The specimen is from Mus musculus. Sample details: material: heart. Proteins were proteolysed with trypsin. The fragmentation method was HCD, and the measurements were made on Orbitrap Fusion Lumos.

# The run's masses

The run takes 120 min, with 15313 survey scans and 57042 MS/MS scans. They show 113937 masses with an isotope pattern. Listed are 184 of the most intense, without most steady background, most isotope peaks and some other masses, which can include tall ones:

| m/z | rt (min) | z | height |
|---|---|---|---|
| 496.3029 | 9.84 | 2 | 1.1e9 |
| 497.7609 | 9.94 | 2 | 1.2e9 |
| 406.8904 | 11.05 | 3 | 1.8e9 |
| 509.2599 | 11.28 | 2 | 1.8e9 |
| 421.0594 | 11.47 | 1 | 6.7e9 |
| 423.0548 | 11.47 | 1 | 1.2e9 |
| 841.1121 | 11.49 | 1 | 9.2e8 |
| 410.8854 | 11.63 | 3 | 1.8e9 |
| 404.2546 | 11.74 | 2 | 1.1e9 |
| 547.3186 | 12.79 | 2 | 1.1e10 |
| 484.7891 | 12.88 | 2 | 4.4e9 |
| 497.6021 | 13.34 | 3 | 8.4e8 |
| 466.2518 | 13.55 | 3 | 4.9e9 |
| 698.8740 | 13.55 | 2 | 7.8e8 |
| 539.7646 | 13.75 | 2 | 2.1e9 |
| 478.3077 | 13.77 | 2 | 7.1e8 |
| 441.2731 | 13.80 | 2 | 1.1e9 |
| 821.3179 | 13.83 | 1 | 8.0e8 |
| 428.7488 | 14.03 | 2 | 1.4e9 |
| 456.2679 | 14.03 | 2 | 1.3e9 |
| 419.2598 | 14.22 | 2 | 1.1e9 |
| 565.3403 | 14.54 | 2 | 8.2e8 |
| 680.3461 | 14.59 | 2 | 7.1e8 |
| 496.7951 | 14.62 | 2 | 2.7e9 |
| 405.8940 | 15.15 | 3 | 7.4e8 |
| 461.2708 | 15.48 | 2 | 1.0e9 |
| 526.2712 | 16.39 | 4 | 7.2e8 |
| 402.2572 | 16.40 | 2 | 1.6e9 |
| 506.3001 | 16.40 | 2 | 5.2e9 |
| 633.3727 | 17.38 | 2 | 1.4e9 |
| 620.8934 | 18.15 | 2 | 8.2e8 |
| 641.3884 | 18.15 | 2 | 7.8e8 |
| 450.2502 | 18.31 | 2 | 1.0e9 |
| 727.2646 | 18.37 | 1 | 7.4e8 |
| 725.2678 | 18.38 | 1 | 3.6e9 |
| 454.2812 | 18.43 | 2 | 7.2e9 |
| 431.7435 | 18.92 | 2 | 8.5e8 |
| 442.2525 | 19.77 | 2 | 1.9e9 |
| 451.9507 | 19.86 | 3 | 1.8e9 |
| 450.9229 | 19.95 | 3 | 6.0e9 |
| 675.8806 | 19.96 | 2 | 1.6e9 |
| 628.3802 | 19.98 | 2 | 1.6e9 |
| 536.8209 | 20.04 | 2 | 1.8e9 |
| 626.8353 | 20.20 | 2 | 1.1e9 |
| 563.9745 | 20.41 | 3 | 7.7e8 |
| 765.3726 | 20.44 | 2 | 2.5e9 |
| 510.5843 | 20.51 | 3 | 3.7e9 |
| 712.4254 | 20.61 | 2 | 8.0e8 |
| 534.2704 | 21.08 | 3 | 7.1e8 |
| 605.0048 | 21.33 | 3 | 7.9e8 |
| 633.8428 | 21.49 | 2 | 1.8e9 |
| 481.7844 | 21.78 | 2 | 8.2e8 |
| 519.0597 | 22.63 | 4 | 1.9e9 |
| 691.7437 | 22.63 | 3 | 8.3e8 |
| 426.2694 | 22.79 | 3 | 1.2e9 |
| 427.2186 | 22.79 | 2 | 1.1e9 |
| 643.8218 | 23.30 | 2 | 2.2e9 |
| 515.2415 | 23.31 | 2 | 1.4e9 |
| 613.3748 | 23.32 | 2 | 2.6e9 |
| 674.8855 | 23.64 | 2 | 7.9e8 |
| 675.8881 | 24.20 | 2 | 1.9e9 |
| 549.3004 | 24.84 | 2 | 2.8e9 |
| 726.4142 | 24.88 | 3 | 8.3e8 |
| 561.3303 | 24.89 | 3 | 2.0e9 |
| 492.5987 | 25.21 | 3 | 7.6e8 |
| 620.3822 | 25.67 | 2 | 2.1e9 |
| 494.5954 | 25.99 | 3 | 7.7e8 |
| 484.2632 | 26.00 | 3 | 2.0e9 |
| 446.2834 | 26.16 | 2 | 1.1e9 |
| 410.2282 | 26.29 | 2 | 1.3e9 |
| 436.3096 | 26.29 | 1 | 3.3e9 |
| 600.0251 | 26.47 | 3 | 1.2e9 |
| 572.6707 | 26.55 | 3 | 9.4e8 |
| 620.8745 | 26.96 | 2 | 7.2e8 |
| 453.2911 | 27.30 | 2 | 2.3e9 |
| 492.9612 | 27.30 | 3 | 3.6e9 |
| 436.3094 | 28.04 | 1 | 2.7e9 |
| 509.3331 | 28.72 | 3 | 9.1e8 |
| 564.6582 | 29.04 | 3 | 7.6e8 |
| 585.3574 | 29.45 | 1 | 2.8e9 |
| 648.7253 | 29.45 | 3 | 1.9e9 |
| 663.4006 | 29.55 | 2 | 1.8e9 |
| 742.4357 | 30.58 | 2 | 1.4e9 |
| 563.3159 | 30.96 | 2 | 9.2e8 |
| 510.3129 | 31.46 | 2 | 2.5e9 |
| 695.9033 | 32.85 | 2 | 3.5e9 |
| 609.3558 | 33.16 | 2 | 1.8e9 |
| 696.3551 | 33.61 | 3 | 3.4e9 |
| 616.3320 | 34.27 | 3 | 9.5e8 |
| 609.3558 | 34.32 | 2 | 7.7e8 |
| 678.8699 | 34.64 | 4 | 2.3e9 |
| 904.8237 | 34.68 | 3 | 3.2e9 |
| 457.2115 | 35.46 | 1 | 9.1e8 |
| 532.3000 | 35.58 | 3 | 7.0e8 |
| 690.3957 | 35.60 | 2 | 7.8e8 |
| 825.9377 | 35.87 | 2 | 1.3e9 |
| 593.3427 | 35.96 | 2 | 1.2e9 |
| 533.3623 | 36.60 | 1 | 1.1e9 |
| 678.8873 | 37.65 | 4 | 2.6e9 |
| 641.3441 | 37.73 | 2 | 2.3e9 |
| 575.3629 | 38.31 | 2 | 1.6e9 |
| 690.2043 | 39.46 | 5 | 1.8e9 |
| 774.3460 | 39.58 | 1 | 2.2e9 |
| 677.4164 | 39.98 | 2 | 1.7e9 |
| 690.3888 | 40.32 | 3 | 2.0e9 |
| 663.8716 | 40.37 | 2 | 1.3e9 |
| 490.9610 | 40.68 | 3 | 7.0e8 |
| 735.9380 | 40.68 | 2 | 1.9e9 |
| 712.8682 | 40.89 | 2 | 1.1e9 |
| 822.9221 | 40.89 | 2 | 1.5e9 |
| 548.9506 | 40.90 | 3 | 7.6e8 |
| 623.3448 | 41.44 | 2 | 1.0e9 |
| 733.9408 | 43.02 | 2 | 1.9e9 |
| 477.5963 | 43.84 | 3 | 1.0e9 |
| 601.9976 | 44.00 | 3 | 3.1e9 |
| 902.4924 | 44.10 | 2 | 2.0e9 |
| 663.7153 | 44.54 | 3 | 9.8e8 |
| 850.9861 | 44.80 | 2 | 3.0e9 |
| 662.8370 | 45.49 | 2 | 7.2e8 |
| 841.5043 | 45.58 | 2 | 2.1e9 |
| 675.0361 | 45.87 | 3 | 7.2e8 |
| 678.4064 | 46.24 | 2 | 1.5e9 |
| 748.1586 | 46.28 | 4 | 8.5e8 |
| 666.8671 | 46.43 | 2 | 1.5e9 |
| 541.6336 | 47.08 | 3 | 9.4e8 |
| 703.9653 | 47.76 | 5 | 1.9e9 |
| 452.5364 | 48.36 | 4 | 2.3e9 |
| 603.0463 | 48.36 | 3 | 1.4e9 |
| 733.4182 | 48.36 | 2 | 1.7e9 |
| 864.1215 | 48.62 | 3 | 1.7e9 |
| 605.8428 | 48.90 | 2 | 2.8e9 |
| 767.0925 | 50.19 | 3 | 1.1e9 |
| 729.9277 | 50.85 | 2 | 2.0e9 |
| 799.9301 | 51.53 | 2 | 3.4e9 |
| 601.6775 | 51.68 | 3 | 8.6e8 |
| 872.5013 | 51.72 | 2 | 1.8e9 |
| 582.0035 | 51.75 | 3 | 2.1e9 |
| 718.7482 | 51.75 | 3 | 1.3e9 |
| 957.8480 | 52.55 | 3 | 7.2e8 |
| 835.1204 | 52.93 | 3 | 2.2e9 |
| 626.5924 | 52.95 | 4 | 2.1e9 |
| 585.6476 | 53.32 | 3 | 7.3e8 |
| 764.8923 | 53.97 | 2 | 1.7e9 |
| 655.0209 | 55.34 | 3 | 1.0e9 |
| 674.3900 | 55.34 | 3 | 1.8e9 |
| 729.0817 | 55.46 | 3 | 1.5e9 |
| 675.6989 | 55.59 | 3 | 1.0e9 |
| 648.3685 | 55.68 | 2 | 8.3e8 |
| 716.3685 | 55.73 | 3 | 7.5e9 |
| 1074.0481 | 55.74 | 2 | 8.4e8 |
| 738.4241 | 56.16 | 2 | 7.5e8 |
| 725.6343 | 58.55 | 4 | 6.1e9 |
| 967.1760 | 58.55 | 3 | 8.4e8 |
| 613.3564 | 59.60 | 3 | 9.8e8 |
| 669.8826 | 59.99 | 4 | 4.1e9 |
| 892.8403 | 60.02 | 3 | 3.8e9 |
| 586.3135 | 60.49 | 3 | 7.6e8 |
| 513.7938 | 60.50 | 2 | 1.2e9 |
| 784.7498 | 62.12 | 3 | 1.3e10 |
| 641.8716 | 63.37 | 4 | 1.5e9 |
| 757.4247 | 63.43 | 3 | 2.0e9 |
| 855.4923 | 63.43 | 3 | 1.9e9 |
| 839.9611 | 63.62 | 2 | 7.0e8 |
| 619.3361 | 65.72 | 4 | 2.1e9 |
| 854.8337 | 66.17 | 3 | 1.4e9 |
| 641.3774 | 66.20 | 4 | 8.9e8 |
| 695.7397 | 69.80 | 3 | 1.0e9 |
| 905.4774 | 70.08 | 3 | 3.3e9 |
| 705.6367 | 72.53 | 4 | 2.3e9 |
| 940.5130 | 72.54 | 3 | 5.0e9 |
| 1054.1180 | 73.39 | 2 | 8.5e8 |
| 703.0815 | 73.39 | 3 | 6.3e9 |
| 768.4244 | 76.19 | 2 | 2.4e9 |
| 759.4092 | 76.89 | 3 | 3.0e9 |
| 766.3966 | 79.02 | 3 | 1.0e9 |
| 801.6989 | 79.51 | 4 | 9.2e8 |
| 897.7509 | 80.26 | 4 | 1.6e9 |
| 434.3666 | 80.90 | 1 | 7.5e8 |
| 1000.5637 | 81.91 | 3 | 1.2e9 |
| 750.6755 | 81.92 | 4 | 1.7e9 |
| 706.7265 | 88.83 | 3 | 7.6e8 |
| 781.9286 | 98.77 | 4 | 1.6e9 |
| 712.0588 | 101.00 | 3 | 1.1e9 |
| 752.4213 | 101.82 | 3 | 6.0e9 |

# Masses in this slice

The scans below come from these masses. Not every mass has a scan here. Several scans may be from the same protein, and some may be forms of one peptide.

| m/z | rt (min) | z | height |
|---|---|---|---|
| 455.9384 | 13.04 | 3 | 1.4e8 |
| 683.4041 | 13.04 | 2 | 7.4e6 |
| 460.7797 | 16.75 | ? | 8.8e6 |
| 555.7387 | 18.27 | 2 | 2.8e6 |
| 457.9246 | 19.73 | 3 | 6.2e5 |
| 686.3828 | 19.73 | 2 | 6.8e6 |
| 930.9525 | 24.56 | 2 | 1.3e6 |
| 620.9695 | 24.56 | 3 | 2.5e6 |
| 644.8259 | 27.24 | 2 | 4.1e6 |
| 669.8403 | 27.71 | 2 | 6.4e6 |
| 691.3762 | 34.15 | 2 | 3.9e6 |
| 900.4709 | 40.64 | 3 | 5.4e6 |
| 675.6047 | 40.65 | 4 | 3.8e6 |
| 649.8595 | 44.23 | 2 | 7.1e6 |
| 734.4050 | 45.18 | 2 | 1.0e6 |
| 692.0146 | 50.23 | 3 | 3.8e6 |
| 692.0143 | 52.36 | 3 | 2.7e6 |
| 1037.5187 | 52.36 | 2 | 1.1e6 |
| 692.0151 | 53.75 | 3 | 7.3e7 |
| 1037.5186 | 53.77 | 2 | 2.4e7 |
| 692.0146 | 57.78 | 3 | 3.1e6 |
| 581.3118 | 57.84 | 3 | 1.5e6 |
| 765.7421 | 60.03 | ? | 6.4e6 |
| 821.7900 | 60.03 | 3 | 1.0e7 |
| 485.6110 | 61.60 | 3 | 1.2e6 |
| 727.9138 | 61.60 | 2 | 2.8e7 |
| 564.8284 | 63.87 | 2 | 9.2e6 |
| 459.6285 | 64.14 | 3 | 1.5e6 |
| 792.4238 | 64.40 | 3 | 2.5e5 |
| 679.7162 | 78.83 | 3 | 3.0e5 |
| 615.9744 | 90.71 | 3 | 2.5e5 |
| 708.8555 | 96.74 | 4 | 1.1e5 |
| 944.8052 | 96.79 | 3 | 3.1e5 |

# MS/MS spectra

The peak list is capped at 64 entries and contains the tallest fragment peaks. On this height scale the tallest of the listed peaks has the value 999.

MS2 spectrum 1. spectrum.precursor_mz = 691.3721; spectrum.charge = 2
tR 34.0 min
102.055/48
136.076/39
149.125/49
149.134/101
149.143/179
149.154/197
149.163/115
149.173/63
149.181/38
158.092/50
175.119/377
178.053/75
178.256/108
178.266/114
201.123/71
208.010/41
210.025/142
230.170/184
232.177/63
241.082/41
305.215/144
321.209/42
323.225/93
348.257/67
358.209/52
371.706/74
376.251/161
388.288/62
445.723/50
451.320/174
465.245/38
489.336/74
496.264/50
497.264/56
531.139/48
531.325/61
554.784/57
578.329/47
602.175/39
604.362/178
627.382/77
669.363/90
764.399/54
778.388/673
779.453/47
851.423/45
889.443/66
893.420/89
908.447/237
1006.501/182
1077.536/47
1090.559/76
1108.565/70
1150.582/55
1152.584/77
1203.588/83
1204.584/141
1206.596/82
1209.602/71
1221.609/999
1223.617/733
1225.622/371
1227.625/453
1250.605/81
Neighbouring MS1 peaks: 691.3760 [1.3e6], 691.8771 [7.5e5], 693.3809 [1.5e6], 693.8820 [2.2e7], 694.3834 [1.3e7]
Fragment matches: 778.388 [y7]; 175.119 [y1]; 908.447 [b6]; 1006.501 [y9]; 604.362 [b3]; 376.251 [b1]; 305.215 [whole tag]; 893.420 [y8]; 1090.559 [b8-H2O]; 489.336 [b2]; 1108.565 [b8]; 348.257 [a1]; 531.325 [y5]; 764.399 [b4]; 358.209 [y3-NH3]; 158.092 [y1-NH3]; 851.423 [b5]
Putative peptide: [TMTpro]-ALDC[Carbamidomethyl]SGVTVR
Assignment confidence: 0.90
From: Nicotinate phosphoribosyltransferase (Naprt, Q8CC86)

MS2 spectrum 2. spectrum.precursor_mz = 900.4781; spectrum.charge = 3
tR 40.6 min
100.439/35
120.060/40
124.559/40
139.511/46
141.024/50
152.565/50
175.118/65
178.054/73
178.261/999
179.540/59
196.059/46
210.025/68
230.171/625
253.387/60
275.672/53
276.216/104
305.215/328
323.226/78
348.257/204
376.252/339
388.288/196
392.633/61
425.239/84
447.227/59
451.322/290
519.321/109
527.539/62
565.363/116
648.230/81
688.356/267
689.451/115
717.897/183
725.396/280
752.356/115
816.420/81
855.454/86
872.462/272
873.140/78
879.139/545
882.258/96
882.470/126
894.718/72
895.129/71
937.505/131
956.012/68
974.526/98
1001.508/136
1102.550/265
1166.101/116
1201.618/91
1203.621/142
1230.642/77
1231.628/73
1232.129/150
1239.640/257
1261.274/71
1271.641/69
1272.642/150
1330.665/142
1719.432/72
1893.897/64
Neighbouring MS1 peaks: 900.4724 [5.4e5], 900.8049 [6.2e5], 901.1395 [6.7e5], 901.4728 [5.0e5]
Fragment matches: 879.139 [parent-CH4SO^3+]; 376.252 [b1]; 305.215 [whole tag]; 451.322 [y1]; 725.396 [y3]; 872.462 [y4]; 688.356 [b4-CH4SO]; 1102.550 [y6]; 348.257 [a1]; 1330.665 [y8]; 1001.508 [y5]; 565.363 [y2]; 752.356 [b4]; 974.526 [y11^2+]; 1201.618 [y7]; 816.420 [b5-CH4SO]
Putative peptide: [TMTpro]-AM[Oxidation]NDQGK[TMTpro]EVTEFC[Carbamidomethyl]NK[TMTpro]
Assignment confidence: 0.90
From: Prostaglandin E synthase 2 (Ptges2, Q8BWM0)

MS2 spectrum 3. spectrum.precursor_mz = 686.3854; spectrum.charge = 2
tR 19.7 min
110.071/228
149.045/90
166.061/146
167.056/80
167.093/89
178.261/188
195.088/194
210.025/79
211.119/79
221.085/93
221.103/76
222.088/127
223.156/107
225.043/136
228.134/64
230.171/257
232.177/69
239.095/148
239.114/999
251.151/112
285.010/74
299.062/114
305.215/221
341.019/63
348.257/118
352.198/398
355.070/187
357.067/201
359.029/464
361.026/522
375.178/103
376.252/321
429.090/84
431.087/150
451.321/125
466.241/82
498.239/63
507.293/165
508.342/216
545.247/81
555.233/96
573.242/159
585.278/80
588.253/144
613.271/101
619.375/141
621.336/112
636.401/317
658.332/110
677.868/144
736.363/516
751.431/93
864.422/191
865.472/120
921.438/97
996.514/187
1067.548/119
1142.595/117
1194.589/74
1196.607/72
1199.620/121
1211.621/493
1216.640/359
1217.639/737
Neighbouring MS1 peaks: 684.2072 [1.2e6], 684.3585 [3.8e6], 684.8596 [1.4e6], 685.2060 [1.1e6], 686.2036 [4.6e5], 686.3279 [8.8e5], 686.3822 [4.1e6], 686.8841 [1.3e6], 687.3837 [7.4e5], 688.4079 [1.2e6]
Fragment matches: 736.363 [b4]; 376.252 [b1]; 636.401 [y3]; 305.215 [whole tag]; 508.342 [y2]; 864.422 [b5]; 996.514 [y6]; 507.293 [b2]; 677.868 [parent-NH3^2+]; 619.375 [y3-NH3]; 451.321 [y1]; 865.472 [y5]; 348.257 [a1]; 621.336 [b3]; 921.438 [b6]; 751.431 [y4]
Putative peptide: [TMTpro]-AMNDQGK[TMTpro]
Assignment confidence: 0.99
From: Prostaglandin E synthase 2 (Ptges2, Q8BWM0)

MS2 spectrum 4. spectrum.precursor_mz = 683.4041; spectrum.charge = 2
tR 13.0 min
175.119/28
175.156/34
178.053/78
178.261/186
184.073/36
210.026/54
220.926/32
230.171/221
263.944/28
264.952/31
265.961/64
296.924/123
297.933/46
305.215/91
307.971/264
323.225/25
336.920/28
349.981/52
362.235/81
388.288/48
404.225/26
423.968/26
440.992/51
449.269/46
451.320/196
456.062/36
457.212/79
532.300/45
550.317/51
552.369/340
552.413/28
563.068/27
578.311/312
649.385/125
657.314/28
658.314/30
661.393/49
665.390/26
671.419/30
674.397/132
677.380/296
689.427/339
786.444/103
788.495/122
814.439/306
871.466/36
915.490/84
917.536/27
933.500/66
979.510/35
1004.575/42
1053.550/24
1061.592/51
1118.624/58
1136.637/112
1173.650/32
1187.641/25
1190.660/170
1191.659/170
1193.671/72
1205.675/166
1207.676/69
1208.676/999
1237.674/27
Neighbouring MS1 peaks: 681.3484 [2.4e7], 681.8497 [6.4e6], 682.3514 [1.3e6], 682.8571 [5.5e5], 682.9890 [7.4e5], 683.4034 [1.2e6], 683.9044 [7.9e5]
Fragment matches: 552.369 [y2]; 689.427 [y3]; 578.311 [b3]; 814.439 [b5]; 677.380 [b4]; 451.320 [y1]; 674.397 [parent-H2O^2+]; 649.385 [a4]; 788.495 [y4]; 786.444 [a5]; 305.215 [whole tag]; 915.490 [b6]; 362.235 [b1]; 550.317 [a3]; 449.269 [b2]; 1004.575 [y6]; 671.419 [y3-H2O]; 917.536 [y5]
Putative peptide: [TMTpro]-GSEVHTK[TMTpro]
Assignment confidence: 0.99
From: Desmin (Des, P31001)

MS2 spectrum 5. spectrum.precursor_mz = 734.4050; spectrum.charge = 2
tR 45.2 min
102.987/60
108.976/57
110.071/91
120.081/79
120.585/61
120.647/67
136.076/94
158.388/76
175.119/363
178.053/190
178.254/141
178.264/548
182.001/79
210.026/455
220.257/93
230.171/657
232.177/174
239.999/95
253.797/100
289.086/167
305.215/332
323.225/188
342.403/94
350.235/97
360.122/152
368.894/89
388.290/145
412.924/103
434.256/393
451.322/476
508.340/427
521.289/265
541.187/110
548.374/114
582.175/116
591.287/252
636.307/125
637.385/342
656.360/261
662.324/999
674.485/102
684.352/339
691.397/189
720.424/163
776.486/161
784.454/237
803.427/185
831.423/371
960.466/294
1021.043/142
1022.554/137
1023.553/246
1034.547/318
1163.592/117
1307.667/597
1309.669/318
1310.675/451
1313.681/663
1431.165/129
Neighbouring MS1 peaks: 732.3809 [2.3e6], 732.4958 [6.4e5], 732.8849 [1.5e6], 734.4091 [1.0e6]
Fragment matches: 451.322 [y1]; 508.340 [y2]; 434.256 [b1]; 831.423 [b4]; 637.385 [y3]; 684.352 [b3]; 305.215 [whole tag]; 1034.547 [y6]; 960.466 [b5]; 521.289 [b2]; 656.360 [a3]; 784.454 [y4]; 803.427 [a4]; 136.076 [imm. Y]; 120.081 [imm. F]
Putative peptide: [TMTpro]-ESYFEGK[TMTpro]
Assignment confidence: 0.99
From: Solute carrier family 12 member 7 (Slc12a7, Q9WVL3)

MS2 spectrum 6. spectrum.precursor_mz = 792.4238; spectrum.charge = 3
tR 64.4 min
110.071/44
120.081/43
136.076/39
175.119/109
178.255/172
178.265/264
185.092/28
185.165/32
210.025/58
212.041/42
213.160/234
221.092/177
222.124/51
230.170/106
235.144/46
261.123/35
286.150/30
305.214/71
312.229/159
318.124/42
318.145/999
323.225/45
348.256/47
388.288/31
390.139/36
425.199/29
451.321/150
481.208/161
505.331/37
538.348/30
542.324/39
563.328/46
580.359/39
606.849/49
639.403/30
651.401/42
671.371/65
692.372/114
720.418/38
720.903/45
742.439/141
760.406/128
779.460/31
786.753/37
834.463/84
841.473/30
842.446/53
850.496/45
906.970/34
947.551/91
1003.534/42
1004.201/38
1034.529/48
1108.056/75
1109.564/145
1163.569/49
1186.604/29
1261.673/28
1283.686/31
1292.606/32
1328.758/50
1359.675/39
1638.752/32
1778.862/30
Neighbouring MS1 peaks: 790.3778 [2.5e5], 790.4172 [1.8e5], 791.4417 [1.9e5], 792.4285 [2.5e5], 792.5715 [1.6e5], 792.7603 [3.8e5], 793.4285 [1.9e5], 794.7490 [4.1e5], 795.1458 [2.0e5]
Fragment matches: 692.372 [y5]; 175.119 [y1]; 305.214 [whole tag]; 671.371 [b6^2+]; 842.446 [b9^2+]; 606.849 [b5^2+]; 1163.569 [y9]; 1034.529 [y8]; 563.328 [y4]; 720.903 [b7^2+]; 120.081 [imm. F]; 542.324 [b4^2+]; 786.753 [parent-NH3^3+]; 906.970 [b10^2+]; 1638.752 [y13]; 1292.606 [y10]; 286.150 [y2-NH3]
Putative peptide: [TMTpro]-K[TMTpro]SQMEEVQDELFQR
Assignment confidence: 0.99
From: Epidermal growth factor receptor kinase substrate 8 (Eps8, Q08509)

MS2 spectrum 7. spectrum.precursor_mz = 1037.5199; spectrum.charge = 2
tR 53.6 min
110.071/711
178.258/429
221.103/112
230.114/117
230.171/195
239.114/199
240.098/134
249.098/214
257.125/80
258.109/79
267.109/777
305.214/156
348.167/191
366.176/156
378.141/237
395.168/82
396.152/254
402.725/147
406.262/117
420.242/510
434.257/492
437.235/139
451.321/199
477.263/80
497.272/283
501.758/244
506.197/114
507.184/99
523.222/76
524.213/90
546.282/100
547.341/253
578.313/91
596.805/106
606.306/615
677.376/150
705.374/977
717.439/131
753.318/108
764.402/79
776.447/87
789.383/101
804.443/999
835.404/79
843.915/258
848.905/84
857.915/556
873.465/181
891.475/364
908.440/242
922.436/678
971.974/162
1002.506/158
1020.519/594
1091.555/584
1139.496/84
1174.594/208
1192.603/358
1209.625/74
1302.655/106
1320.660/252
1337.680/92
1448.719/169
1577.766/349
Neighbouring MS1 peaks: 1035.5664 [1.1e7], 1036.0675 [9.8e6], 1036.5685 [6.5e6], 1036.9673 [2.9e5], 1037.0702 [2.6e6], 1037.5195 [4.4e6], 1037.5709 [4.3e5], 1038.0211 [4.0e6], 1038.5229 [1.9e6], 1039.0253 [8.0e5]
Fragment matches: 804.443 [b5]; 705.374 [b4]; 267.109 [int. Q[Deamidated]H]; 110.071 [imm. H]; 922.436 [b14^2+]; 606.306 [b3]; 1020.519 [b7]; 1091.555 [b8]; 857.915 [b13^2+]; 420.242 [b1]; 891.475 [b6]; 1192.603 [b9]; 1577.766 [b12]; 497.272 [y4]; 396.152 [int. Q[Deamidated]HE]; 1320.660 [b10]; 378.141 [int. Q[Deamidated]HE-H2O]; 1174.594 [b9-H2O]; 239.114 [int. Q[Deamidated]H-CO]; 348.167 [int. HEV-H2O]; 873.465 [b6-H2O]; 1448.719 [b11]; 971.974 [b15^2+]; 1002.506 [b7-H2O]; 366.176 [int. HEV]; 305.214 [whole tag]; 677.376 [a4]; 230.114 [int. TQ]; 1302.655 [b10-H2O]; 578.313 [a3]; 524.213 [int. QQ[Deamidated]HE]; 776.447 [a5]; 848.905 [b13-H2O^2+]; 395.168 [int. QQ[Deamidated]H]; 477.263 [b2]; 257.125 [int. QQ]; 258.109 [int. QQ[Deamidated]]
Putative peptide: [TMTpro]-DGEVVSEATQQQ[Deamidated]HEVL
Assignment confidence: 0.98
From: Desmin (Des, P31001)

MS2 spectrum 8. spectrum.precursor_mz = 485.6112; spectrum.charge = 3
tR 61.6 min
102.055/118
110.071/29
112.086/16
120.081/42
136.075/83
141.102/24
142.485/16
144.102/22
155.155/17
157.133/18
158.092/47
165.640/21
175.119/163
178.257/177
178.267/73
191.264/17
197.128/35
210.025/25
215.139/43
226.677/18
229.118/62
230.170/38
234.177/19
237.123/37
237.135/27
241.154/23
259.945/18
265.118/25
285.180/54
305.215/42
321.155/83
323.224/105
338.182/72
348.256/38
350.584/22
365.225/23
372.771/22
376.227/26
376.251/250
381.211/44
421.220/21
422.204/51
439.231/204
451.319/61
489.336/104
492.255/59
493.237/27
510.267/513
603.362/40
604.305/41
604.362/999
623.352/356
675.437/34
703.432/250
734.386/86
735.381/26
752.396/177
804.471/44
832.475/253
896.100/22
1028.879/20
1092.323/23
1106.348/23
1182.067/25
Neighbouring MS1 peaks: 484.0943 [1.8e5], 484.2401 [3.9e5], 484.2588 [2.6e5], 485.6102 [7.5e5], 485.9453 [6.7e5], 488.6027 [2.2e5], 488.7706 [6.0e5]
Fragment matches: 604.362 [b3]; 510.267 [y4]; 623.352 [y5]; 832.475 [b5]; 376.251 [b1]; 703.432 [b4]; 439.231 [y3]; 752.396 [y6]; 175.119 [y1]; 102.055 [imm. E]; 489.336 [b2]; 734.386 [y6-H2O]; 321.155 [y2-NH3]; 136.075 [imm. Y]; 338.182 [y2]; 229.118 [int. LD]; 492.255 [y4-H2O]; 422.204 [y3-NH3]; 158.092 [y1-NH3]; 305.215 [whole tag]; 348.256 [a1]; 237.123 [int. TY-CO]; 675.437 [a4]; 493.237 [y4-NH3]; 265.118 [int. TY]; 421.220 [y3-H2O]; 112.086 [imm. R-NH3]
Putative peptide: [TMTpro]-ALDVEIATYR
Assignment confidence: 0.99
From: Desmin (Des, P31001) (or a close relative)

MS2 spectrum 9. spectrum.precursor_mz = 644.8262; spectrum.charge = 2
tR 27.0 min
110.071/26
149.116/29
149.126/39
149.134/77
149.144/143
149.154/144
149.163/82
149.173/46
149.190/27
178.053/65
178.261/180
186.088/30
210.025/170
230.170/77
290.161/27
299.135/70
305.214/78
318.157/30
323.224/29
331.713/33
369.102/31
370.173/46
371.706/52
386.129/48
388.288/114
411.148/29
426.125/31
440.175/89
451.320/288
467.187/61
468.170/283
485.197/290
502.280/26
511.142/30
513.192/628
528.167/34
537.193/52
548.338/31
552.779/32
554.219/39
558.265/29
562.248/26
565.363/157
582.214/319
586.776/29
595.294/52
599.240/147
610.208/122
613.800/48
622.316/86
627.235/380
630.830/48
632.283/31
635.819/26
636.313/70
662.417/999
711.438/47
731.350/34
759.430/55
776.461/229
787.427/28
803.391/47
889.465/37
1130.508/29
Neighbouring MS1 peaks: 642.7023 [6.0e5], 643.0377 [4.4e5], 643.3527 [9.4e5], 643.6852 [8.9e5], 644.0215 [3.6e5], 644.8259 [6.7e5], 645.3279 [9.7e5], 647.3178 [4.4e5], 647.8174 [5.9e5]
Fragment matches: none
Putative peptide: no peptide assigned

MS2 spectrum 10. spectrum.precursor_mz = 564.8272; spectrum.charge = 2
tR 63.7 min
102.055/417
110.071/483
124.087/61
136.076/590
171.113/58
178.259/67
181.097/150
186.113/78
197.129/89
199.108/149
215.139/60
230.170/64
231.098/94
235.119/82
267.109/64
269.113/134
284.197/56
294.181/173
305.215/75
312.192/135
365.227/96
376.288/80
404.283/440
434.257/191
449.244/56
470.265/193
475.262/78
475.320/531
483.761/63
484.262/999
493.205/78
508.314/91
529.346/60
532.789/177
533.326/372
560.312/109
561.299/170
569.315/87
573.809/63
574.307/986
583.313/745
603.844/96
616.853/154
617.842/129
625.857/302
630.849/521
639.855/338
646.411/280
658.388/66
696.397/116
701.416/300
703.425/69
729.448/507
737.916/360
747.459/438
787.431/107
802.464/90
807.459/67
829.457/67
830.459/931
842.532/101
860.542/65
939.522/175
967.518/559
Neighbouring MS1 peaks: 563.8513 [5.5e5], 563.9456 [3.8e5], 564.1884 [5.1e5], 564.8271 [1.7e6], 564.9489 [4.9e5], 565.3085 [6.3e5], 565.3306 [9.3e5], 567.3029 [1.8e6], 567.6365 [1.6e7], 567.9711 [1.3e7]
Fragment matches: 136.076 [imm. Y]; 729.448 [b4-H2O]; 747.459 [b4]; 102.055 [imm. E]; 533.326 [b2]; 646.411 [b3]; 434.257 [b1]; 269.113 [y2]; 842.532 [b5-H2O]; 305.215 [whole tag]; 860.542 [b5]
Putative peptide: [TMTpro]-EVITIYS
Assignment confidence: 0.65
From: Solute carrier family 12 member 7 (Slc12a7, Q9WVL3) (or a close relative), if the peptide is right

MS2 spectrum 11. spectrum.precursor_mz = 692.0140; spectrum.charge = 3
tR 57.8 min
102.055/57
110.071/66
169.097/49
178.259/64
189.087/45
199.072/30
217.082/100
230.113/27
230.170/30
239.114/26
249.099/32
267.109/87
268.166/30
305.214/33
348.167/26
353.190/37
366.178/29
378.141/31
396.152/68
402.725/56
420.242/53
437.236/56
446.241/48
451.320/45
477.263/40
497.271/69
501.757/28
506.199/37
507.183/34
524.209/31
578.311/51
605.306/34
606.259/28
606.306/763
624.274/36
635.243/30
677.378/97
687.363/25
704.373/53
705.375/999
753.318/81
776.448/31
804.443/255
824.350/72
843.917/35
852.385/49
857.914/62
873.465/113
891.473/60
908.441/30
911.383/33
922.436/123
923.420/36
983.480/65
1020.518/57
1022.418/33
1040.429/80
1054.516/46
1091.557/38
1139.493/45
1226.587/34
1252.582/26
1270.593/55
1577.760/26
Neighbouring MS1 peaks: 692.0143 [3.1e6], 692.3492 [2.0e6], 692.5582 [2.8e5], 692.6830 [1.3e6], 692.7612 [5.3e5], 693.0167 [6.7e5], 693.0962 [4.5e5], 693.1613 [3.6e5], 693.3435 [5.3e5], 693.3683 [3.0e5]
Fragment matches: 705.375 [b4]; 606.306 [b3]; 804.443 [b5]; 922.436 [b14^2+]; 873.465 [b6-H2O]; 217.082 [int. SE]; 677.378 [a4]; 267.109 [int. HE]; 497.271 [y4]; 110.071 [imm. H]; 983.480 [y8]; 857.914 [b13^2+]; 891.473 [b6]; 102.055 [imm. E]; 1020.518 [b7]; 1270.593 [y11]; 420.242 [b1]; 578.311 [a3]; 1054.516 [y9]; 189.087 [int. SE-CO]; 477.263 [b2]; 1091.557 [b8]; 305.214 [whole tag]; 249.099 [int. HE-H2O]; 524.209 [int. Q[Deamidated]QHE]; 776.448 [a5]; 199.072 [int. SE-H2O]; 366.178 [int. HEV]; 230.113 [int. TQ]; 239.114 [int. HE-CO]; 348.167 [int. HEV-H2O]; 1252.582 [y11-H2O]; 1577.760 [b12]; 687.363 [b4-H2O]
Putative peptide: [TMTpro]-DGEVVSEATQQ[Deamidated]QHEVL
Assignment confidence: 0.35
Alternative assignments: [TMTpro]-DGEVVSEATQQQ[Deamidated]HEVL [0.35]; [TMTpro]-DGEVVSEATQ[Deamidated]QQHEVL [0.30]
Same sequence; the site is what is uncertain.
From: Desmin (Des, P31001)

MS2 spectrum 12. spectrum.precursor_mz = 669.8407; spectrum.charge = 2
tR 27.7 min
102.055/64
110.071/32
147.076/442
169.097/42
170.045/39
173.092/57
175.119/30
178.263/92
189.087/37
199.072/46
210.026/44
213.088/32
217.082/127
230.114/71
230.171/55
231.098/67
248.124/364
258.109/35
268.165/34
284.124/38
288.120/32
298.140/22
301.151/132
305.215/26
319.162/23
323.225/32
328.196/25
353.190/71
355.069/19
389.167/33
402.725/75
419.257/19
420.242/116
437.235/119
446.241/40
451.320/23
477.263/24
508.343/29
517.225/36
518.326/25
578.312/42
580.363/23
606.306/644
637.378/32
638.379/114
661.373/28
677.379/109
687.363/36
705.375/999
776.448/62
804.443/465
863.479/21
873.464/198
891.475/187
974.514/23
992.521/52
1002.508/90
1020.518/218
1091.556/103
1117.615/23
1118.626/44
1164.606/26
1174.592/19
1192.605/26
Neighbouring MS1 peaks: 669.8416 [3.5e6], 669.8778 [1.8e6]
Compared with scan 7, the neutral mass is about 735.36 Da lighter. Recurring here: that scan's b2, b3, b4, b5, b6, b7, b8 and b9.
Fragment matches: 705.375 [b4]; 606.306 [b3]; 804.443 [b5]; 147.076 [y1]; 248.124 [y2]; 1020.518 [b7]; 873.464 [b6-H2O]; 891.475 [b6]; 301.151 [y3-H2O]; 217.082 [int. SE]; 420.242 [b1]; 677.379 [a4]; 1091.556 [b8]; 1002.508 [b7-H2O]; 230.114 [y2-H2O]; 231.098 [y2-NH3]; 102.055 [imm. E]; 776.448 [a5]; 173.092 [int. AT]; 992.521 [a7]; 199.072 [int. SE-H2O]; 578.312 [a3]; 189.087 [int. SE-CO]; 517.225 [y5-H2O]; 687.363 [b4-H2O]; 389.167 [int. SEAT]; 288.120 [int. SEA]; 1192.605 [b9]; 305.215 [whole tag]; 1164.606 [a9]; 477.263 [b2]; 319.162 [y3]; 863.479 [a6]; 1174.592 [b9-H2O]
Putative peptide: [TMTpro]-DGEVVSEATQ
Assignment confidence: 0.99
From: Desmin (Des, P31001)

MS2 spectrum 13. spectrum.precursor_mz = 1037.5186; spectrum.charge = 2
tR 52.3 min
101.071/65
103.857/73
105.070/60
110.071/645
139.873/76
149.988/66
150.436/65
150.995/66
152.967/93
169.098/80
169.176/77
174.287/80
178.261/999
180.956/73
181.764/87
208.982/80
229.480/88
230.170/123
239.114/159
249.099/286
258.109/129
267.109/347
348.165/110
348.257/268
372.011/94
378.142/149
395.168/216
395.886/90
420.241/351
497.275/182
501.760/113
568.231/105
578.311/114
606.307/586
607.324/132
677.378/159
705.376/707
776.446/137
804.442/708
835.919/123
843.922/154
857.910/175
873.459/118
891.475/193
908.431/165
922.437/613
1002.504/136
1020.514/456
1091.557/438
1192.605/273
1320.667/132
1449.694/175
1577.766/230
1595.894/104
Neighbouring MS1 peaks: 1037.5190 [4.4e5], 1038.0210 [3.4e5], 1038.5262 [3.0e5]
The same precursor as scan 7. A modification may sit on another residue here, which would move the fragments between the two sites. Recurring here: that scan's b7, b8, b9, b10, b12, b13^2+, b14^2+ and y4.
Fragment matches: 804.442 [b5]; 705.376 [b4]; 110.071 [imm. H]; 922.437 [b14^2+]; 606.307 [b3]; 1020.514 [b7]; 1091.557 [b8]; 420.241 [b1]; 267.109 [int. HE]; 249.099 [int. HE-H2O]; 1192.605 [b9]; 1577.766 [b12]; 395.168 [int. Q[Deamidated]QH]; 891.475 [b6]; 497.275 [y4]; 1449.694 [b11]; 857.910 [b13^2+]; 677.378 [a4]; 239.114 [int. HE-CO]; 776.446 [a5]; 1002.504 [b7-H2O]; 607.324 [y5-H2O]; 1320.667 [b10]; 258.109 [int. QQ[Deamidated]]; 873.459 [b6-H2O]; 578.311 [a3]; 101.071 [imm. Q]
Putative peptide: [TMTpro]-DGEVVSEATQQ[Deamidated]QHEVL
Assignment confidence: 0.95
From: Desmin (Des, P31001)

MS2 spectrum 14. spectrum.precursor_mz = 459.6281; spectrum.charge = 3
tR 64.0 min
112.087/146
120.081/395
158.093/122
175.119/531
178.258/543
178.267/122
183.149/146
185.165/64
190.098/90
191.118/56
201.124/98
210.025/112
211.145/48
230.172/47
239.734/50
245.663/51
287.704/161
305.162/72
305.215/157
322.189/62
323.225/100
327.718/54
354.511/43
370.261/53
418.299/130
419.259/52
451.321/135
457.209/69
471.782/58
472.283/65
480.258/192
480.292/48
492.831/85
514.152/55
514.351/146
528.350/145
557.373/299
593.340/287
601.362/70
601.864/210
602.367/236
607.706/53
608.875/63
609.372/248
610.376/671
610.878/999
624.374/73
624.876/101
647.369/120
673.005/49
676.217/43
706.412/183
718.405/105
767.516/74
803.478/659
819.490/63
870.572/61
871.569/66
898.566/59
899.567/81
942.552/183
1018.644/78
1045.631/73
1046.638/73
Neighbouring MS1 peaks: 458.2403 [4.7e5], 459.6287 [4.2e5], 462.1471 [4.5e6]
Fragment matches: 803.478 [y7]; 175.119 [y1]; 120.081 [imm. F]; 557.373 [b2-NH3]; 593.340 [y5]; 480.258 [y4]; 942.552 [y8-NH3]; 287.704 [b2^2+]; 305.215 [whole tag]; 112.087 [imm. R-NH3]; 528.350 [b7^2+]; 418.299 [b1]; 158.093 [y1-NH3]; 492.831 [b6^2+]; 767.516 [b4-NH3]; 305.162 [y2-NH3]; 472.283 [y8-NH3^2+ 13C]; 322.189 [y2]; 471.782 [y8-NH3^2+]; 327.718 [b3-NH3^2+]; 480.292 [y8^2+]
Putative peptide: [TMTpro]-IRPILSAFR
Assignment confidence: 0.99
From: Lysyl oxidase homolog 2 (Loxl2, P58022)

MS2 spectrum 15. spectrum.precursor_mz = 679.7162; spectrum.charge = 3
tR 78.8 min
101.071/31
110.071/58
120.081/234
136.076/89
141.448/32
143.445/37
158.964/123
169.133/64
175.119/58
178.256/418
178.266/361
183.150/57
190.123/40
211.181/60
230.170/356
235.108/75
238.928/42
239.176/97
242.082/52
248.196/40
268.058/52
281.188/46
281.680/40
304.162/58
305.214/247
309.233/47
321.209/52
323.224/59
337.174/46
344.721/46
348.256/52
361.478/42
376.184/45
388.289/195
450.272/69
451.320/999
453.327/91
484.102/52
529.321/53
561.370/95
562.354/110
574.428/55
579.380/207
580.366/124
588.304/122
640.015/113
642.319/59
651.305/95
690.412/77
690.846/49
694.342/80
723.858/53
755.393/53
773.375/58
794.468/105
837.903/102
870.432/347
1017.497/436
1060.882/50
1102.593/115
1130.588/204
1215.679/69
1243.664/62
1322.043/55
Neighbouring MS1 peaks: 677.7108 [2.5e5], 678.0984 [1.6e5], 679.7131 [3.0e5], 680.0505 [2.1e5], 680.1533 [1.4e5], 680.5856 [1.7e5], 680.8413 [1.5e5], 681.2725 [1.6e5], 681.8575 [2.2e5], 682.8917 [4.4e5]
Fragment matches: 451.320 [y1]; 1017.497 [b8]; 870.432 [b7]; 305.214 [whole tag]; 120.081 [imm. F]; 579.380 [y2]; 1130.588 [b9]; 1102.593 [a9]; 562.354 [y2-NH3]; 794.468 [y4]; 561.370 [y2-H2O]; 690.412 [y3-NH3]; 1215.679 [a10]; 1243.664 [b10]; 642.319 [b5]; 376.184 [int. LDF]; 281.680 [y2-NH3^2+]; 101.071 [imm. Q]
Putative peptide: RLDQELDFILSQQK[TMTpro]
Assignment confidence: 0.99
From: Nuclear pore glycoprotein p62 (Nup62, Q63850)

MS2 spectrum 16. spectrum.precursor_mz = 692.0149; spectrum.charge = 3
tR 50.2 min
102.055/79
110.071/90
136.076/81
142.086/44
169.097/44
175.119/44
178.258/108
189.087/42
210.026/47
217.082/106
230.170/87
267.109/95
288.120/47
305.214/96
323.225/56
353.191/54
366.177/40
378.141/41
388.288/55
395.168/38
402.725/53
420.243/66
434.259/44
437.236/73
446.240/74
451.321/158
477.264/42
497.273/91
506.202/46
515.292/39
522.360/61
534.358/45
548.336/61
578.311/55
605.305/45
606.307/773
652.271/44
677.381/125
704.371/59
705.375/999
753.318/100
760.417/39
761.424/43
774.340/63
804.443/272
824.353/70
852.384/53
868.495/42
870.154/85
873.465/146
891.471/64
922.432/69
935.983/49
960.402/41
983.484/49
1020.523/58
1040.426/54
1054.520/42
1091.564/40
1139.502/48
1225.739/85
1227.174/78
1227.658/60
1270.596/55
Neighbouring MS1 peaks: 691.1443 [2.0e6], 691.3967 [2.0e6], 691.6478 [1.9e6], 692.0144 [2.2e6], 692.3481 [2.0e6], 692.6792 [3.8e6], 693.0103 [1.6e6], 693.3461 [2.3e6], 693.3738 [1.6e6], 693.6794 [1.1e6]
Fragment matches: 705.375 [b4]; 606.307 [b3]; 804.443 [b5]; 873.465 [b6-H2O]; 677.381 [a4]; 217.082 [int. SE]; 305.214 [whole tag]; 267.109 [int. HE]; 497.273 [y4]; 110.071 [imm. H]; 102.055 [imm. E]; 922.432 [b14^2+]; 420.243 [b1]; 891.471 [b6]; 1020.523 [b7]; 578.311 [a3]; 1270.596 [y11]; 983.484 [y8]; 288.120 [int. SEA]; 1054.520 [y9]; 189.087 [int. SE-CO]; 477.264 [b2]; 366.177 [int. HEV]; 1091.564 [b8]; 395.168 [int. Q[Deamidated]QH]
Putative peptide: [TMTpro]-DGEVVSEATQQ[Deamidated]QHEVL
Assignment confidence: 0.35
Alternative assignments: [TMTpro]-DGEVVSEATQQQ[Deamidated]HEVL [0.35]; [TMTpro]-DGEVVSEATQ[Deamidated]QQHEVL [0.30]
Same sequence; the site is what is uncertain.
From: Desmin (Des, P31001)

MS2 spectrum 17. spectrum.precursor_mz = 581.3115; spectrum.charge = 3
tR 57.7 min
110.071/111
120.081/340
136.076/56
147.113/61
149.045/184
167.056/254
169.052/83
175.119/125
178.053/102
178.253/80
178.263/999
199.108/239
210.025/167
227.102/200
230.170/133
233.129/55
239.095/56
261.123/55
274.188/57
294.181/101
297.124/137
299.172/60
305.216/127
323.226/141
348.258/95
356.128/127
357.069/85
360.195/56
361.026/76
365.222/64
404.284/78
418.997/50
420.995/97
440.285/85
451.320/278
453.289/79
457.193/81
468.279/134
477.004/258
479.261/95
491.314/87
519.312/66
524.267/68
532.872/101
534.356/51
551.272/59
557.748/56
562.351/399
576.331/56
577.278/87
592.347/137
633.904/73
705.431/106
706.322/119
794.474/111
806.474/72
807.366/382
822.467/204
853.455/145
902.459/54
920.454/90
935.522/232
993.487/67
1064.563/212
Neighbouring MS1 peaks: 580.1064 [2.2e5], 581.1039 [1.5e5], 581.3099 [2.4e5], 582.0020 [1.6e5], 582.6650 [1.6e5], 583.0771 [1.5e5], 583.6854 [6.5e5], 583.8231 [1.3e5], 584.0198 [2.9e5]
Fragment matches: 562.351 [b3]; 807.366 [y6]; 822.467 [b5]; 305.216 [whole tag]; 175.119 [y1]; 706.322 [y5]; 794.474 [a5]; 920.454 [y7]; 491.314 [b2]; 577.278 [y4]; 404.284 [b1]; 136.076 [imm. Y]; 534.356 [a3]
Putative peptide: [TMTpro]-VSAPYITEEC[Carbamidomethyl]LR
Assignment confidence: 0.99
From: Ubiquitin-protein ligase E3C (Ube3c, Q80U95)

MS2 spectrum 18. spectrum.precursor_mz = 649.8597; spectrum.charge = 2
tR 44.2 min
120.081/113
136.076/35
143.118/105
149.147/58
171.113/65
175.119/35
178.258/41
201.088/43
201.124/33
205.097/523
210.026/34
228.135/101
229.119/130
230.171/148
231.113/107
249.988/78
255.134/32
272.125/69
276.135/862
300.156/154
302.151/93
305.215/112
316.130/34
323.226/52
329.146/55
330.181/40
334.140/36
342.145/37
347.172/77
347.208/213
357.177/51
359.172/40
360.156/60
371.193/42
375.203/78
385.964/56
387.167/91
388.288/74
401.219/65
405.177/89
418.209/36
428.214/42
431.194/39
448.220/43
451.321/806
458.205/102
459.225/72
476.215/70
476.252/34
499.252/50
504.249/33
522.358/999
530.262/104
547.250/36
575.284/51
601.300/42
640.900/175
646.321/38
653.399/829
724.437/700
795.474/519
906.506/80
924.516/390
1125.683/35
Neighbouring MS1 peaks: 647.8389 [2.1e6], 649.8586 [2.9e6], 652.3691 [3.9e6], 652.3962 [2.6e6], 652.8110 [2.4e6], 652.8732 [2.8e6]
Fragment matches: 522.358 [y2]; 276.135 [b3]; 653.399 [y3]; 451.321 [y1]; 724.437 [y4]; 205.097 [b2]; 795.474 [y5]; 924.516 [y6]; 347.208 [a4]; 300.156 [int. AVE]; 229.119 [int. VE]; 120.081 [imm. F]; 305.215 [whole tag]; 143.118 [int. AV-CO]; 228.135 [int. GAV]; 906.506 [y6-H2O]; 375.203 [b4]; 272.125 [int. EAA]; 171.113 [int. AV]; 575.284 [b6]; 357.177 [int. GAVE]; 201.088 [int. EA]; 371.193 [int. AVEA]; 646.321 [b7]; 476.252 [a5]; 504.249 [b5]; 201.124 [int. VE-CO]
Putative peptide: FGAVEAAMAK[TMTpro]
Assignment confidence: 0.99
From: Prostaglandin E synthase 2 (Ptges2, Q8BWM0)

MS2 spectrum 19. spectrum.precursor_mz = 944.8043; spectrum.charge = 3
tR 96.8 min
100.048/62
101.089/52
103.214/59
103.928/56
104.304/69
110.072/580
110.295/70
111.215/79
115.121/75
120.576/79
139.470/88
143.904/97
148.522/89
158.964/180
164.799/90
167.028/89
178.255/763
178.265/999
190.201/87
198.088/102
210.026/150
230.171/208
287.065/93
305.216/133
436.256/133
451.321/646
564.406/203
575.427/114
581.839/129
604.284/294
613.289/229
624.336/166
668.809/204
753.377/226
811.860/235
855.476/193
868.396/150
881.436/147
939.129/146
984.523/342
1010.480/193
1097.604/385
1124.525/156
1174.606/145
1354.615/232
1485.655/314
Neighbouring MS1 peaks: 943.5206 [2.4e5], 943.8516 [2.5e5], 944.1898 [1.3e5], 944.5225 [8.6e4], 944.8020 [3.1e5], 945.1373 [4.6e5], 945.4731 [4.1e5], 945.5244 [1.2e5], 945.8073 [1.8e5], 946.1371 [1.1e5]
Fragment matches: 451.321 [y1]; 110.072 [imm. H]; 1097.604 [y6]; 984.523 [y5]; 1485.655 [b10]; 811.860 [b11^2+]; 1354.615 [b9]; 753.377 [b4]; 564.406 [y2]; 855.476 [y4]; 1010.480 [b6]; 624.336 [b3]; 1124.525 [b7]; 868.396 [b12^2+]; 881.436 [b5]; 939.129 [parent-NH3^3+]; 305.216 [whole tag]; 436.256 [b1]
Putative peptide: [TMTpro]-MSTEQENTEMHLIEC[Carbamidomethyl]MLK[TMTpro]
Assignment confidence: 0.99
From: Component of Sp100-rs (Csprs, Q99388) (or a close relative)

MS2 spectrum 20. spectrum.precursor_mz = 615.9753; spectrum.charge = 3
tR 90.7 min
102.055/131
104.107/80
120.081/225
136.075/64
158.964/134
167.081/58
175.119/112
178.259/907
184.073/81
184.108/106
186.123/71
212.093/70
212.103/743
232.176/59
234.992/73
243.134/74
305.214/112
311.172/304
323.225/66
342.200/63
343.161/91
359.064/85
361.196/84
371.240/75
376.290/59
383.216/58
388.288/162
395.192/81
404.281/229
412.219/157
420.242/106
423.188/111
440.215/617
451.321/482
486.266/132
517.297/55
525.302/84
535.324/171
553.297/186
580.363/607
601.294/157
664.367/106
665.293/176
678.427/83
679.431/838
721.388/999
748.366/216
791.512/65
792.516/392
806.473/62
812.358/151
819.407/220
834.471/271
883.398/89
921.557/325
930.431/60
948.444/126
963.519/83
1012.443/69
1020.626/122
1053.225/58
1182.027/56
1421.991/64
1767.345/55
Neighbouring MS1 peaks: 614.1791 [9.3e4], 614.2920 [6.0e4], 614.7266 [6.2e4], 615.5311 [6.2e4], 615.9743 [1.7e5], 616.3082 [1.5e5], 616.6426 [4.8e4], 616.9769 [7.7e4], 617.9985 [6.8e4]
Fragment matches: 721.388 [b4]; 834.471 [b5]; 404.281 [b1]; 120.081 [imm. F]; 748.366 [y6-CH4SO]; 665.293 [y5]; 535.324 [b2]; 601.294 [y5-CH4SO]; 812.358 [y6]; 486.266 [y4-CH4SO]; 102.055 [imm. E]; 948.444 [y8-CH4SO]; 175.119 [y1]; 305.214 [whole tag]; 664.367 [b3]; 883.398 [y7]; 963.519 [b6]; 371.240 [y3-CH4SO]; 1012.443 [y8]; 806.473 [a5]; 376.290 [a1]
Putative peptide: [TMTpro]-VMEGLEAFDDLM[Oxidation]R
Assignment confidence: 0.99
From: Prostaglandin E synthase 2 (Ptges2, Q8BWM0)

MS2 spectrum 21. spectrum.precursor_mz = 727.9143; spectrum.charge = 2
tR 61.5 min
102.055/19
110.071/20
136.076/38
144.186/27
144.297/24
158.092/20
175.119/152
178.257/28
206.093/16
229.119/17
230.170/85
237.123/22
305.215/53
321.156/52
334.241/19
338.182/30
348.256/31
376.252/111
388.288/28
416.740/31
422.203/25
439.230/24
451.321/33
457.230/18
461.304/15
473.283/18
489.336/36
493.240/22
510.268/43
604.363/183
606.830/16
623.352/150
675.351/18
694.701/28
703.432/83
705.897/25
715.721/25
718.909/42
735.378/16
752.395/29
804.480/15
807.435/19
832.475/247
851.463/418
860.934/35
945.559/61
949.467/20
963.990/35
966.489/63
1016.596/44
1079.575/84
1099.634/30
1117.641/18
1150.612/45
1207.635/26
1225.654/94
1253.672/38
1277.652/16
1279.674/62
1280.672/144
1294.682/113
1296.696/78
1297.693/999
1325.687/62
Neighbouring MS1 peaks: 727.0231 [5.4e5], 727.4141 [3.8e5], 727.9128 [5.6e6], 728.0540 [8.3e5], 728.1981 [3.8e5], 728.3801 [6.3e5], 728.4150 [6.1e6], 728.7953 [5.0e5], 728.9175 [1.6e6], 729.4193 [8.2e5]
The same neutral mass as scan 8, at another charge and at about the same time. The peaks in common include that scan's b4, b5, y1, y2, y3, y4, y5 and y6.
Fragment matches: 851.463 [y7]; 832.475 [b5]; 604.363 [b3]; 175.119 [y1]; 623.352 [y5]; 376.252 [b1]; 1079.575 [y9]; 703.432 [b4]; 966.489 [y8]; 945.559 [b6]; 305.215 [whole tag]; 321.156 [y2-NH3]; 1016.596 [b7]; 510.268 [y4]; 718.909 [parent-H2O^2+]; 136.076 [imm. Y]; 489.336 [b2]; 348.256 [a1]; 1099.634 [b8-H2O]; 338.182 [y2]; 752.395 [y6]; 422.203 [y3-NH3]; 439.230 [y3]; 493.240 [y4-NH3]; 158.092 [y1-NH3]; 949.467 [y8-NH3]; 102.055 [imm. E]; 1117.641 [b8]; 457.230 [int. LDVE]; 229.119 [int. LD]; 804.480 [a5]
Putative peptide: [TMTpro]-ALDVEIATYR
Assignment confidence: 0.99
From: Desmin (Des, P31001) (or a close relative)

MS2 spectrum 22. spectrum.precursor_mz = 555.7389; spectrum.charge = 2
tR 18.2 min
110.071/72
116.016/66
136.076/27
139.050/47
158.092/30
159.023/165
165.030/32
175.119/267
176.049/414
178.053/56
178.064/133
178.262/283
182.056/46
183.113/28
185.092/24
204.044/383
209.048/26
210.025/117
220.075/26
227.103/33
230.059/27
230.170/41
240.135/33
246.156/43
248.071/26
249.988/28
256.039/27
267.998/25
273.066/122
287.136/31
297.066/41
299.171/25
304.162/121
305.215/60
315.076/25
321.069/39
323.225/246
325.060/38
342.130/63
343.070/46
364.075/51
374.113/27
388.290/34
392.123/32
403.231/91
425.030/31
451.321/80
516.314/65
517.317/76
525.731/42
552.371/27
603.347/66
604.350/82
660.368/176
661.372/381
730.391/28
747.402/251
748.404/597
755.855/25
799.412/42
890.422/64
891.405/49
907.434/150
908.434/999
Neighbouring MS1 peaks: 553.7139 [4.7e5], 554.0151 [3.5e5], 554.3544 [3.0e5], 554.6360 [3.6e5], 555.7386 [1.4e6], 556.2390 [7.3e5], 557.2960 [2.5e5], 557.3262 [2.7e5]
Fragment matches: none
Putative peptide: unidentified

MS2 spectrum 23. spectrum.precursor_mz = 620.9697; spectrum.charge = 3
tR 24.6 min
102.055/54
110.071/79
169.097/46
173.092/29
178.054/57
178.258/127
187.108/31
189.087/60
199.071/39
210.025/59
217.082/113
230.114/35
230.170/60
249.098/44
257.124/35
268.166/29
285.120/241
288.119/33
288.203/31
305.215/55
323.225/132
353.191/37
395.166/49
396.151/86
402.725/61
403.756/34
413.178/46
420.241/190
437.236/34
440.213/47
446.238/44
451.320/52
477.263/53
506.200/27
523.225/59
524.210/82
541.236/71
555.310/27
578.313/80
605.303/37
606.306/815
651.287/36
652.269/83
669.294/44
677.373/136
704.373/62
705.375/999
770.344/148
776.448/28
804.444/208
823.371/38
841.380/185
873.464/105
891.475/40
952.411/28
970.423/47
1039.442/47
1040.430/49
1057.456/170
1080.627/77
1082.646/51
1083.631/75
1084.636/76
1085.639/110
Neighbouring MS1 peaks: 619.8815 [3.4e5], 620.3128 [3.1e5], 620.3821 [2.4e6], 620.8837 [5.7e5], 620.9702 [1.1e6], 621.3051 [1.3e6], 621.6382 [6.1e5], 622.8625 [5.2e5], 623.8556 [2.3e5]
Relative to scan 12, this peptide measures about 522.22 Da heavier. Recurring here: that scan's b1, b2, b3, b4, b5 and b6. Moved by the same mass: that scan's y1 to 669.294 (y5 here), y2 to 770.344 (y6 here), y3 to 841.380 (y7 here).
Fragment matches: 705.375 [b4]; 606.306 [b3]; 285.120 [y2]; 804.444 [b5]; 420.241 [b1]; 841.380 [y7]; 1057.456 [y9]; 770.344 [y6]; 217.082 [int. SE]; 873.464 [b6-H2O]; 396.151 [y3-NH3]; 652.269 [y5-NH3]; 524.210 [y4-NH3]; 578.313 [a3]; 110.071 [imm. H]; 541.236 [y4]; 189.087 [int. SE-CO]; 523.225 [y4-H2O]; 305.215 [whole tag]; 102.055 [imm. E]; 477.263 [b2]; 395.166 [y3-H2O]; 1040.430 [y9-NH3]; 1039.442 [y9-H2O]; 970.423 [y8]; 169.097 [int. VS-H2O]; 413.178 [y3]; 669.294 [y5]; 891.475 [b6]; 199.071 [int. SE-H2O]; 823.371 [y7-H2O]; 651.287 [y5-H2O]; 257.124 [int. QQ]; 230.114 [int. TQ]; 288.119 [int. SEA]; 187.108 [int. VS]; 173.092 [int. AT]; 952.411 [y8-H2O]; 776.448 [a5]
Putative peptide: [TMTpro]-DGEVVSEATQQQHE
Assignment confidence: 0.99
From: Desmin (Des, P31001)

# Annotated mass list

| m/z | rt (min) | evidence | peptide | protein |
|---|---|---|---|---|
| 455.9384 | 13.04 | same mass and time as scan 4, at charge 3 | [TMTpro]-GSEVHTK[TMTpro] | Des |
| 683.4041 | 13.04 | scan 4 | [TMTpro]-GSEVHTK[TMTpro] | Des |
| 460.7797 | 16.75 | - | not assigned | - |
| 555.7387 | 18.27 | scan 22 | not assigned | - |
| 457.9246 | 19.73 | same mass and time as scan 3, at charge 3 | [TMTpro]-AMNDQGK[TMTpro] | Ptges2 |
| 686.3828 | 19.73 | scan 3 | [TMTpro]-AMNDQGK[TMTpro] | Ptges2 |
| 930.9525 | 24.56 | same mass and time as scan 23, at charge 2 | [TMTpro]-DGEVVSEATQQQHE | Des |
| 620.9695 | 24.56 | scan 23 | [TMTpro]-DGEVVSEATQQQHE | Des |
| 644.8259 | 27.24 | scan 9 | not assigned | - |
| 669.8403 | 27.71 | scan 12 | [TMTpro]-DGEVVSEATQ | Des |
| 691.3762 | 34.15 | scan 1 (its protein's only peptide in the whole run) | [TMTpro]-ALDC[Carbamidomethyl]SGVTVR | Naprt (rests on one peptide) |
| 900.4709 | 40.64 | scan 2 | [TMTpro]-AM[Oxidation]NDQGK[TMTpro]EVTEFC[Carbamidomethyl]NK[TMTpro] | Ptges2 |
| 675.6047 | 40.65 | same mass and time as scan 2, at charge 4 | [TMTpro]-AM[Oxidation]NDQGK[TMTpro]EVTEFC[Carbamidomethyl]NK[TMTpro] | Ptges2 |
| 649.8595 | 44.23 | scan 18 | FGAVEAAMAK[TMTpro] | Ptges2 |
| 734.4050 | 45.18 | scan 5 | [TMTpro]-ESYFEGK[TMTpro] | Slc12a7 |
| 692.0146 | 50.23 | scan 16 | [TMTpro]-DGEVVSEATQQ[Deamidated]QHEVL (site uncertain) | Des |
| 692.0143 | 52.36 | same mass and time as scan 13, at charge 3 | [TMTpro]-DGEVVSEATQQ[Deamidated]QHEVL | Des |
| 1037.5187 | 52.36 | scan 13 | [TMTpro]-DGEVVSEATQQ[Deamidated]QHEVL | Des |
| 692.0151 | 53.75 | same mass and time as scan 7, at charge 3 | [TMTpro]-DGEVVSEATQQQ[Deamidated]HEVL | Des |
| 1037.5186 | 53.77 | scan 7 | [TMTpro]-DGEVVSEATQQQ[Deamidated]HEVL | Des |
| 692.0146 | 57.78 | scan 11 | [TMTpro]-DGEVVSEATQQ[Deamidated]QHEVL (site uncertain) | Des |
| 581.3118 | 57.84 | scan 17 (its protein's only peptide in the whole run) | [TMTpro]-VSAPYITEEC[Carbamidomethyl]LR | Ube3c (rests on one peptide) |
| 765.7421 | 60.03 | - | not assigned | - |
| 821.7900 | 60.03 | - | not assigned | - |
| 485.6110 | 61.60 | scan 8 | [TMTpro]-ALDVEIATYR | Des (or a close relative) |
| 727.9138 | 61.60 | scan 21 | [TMTpro]-ALDVEIATYR | Des (or a close relative) |
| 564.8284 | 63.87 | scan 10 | [TMTpro]-EVITIYS (uncertain) | Slc12a7 (or a close relative), if the peptide is right |
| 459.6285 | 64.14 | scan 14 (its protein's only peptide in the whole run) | [TMTpro]-IRPILSAFR | Loxl2 (rests on one peptide) |
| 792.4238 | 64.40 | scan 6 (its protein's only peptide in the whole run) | [TMTpro]-K[TMTpro]SQMEEVQDELFQR | Eps8 (rests on one peptide) |
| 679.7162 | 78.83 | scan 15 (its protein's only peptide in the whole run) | RLDQELDFILSQQK[TMTpro] | Nup62 (rests on one peptide) |
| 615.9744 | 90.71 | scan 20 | [TMTpro]-VMEGLEAFDDLM[Oxidation]R | Ptges2 |
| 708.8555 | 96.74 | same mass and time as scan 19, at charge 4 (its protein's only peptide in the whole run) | [TMTpro]-MSTEQENTEMHLIEC[Carbamidomethyl]MLK[TMTpro] | Csprs (or a close relative) (rests on one peptide) |
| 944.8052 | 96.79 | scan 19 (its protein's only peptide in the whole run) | [TMTpro]-MSTEQENTEMHLIEC[Carbamidomethyl]MLK[TMTpro] | Csprs (or a close relative) (rests on one peptide) |

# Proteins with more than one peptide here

- Scans 2, 3, 18 and 20: 4 peptides of Prostaglandin E synthase 2 (Ptges2, Q8BWM0). These scans cover residues 193-207, 269-278 and 342-354 of its 384 residues.
- Scans 4, 7, 8, 11, 12, 13, 16, 21 and 23: 5 peptides of Desmin (Des, P31001). These scans cover residues 396-405, 436-442 and 454-469 of its 469 residues. 1 of the peptides could also come from a close relative.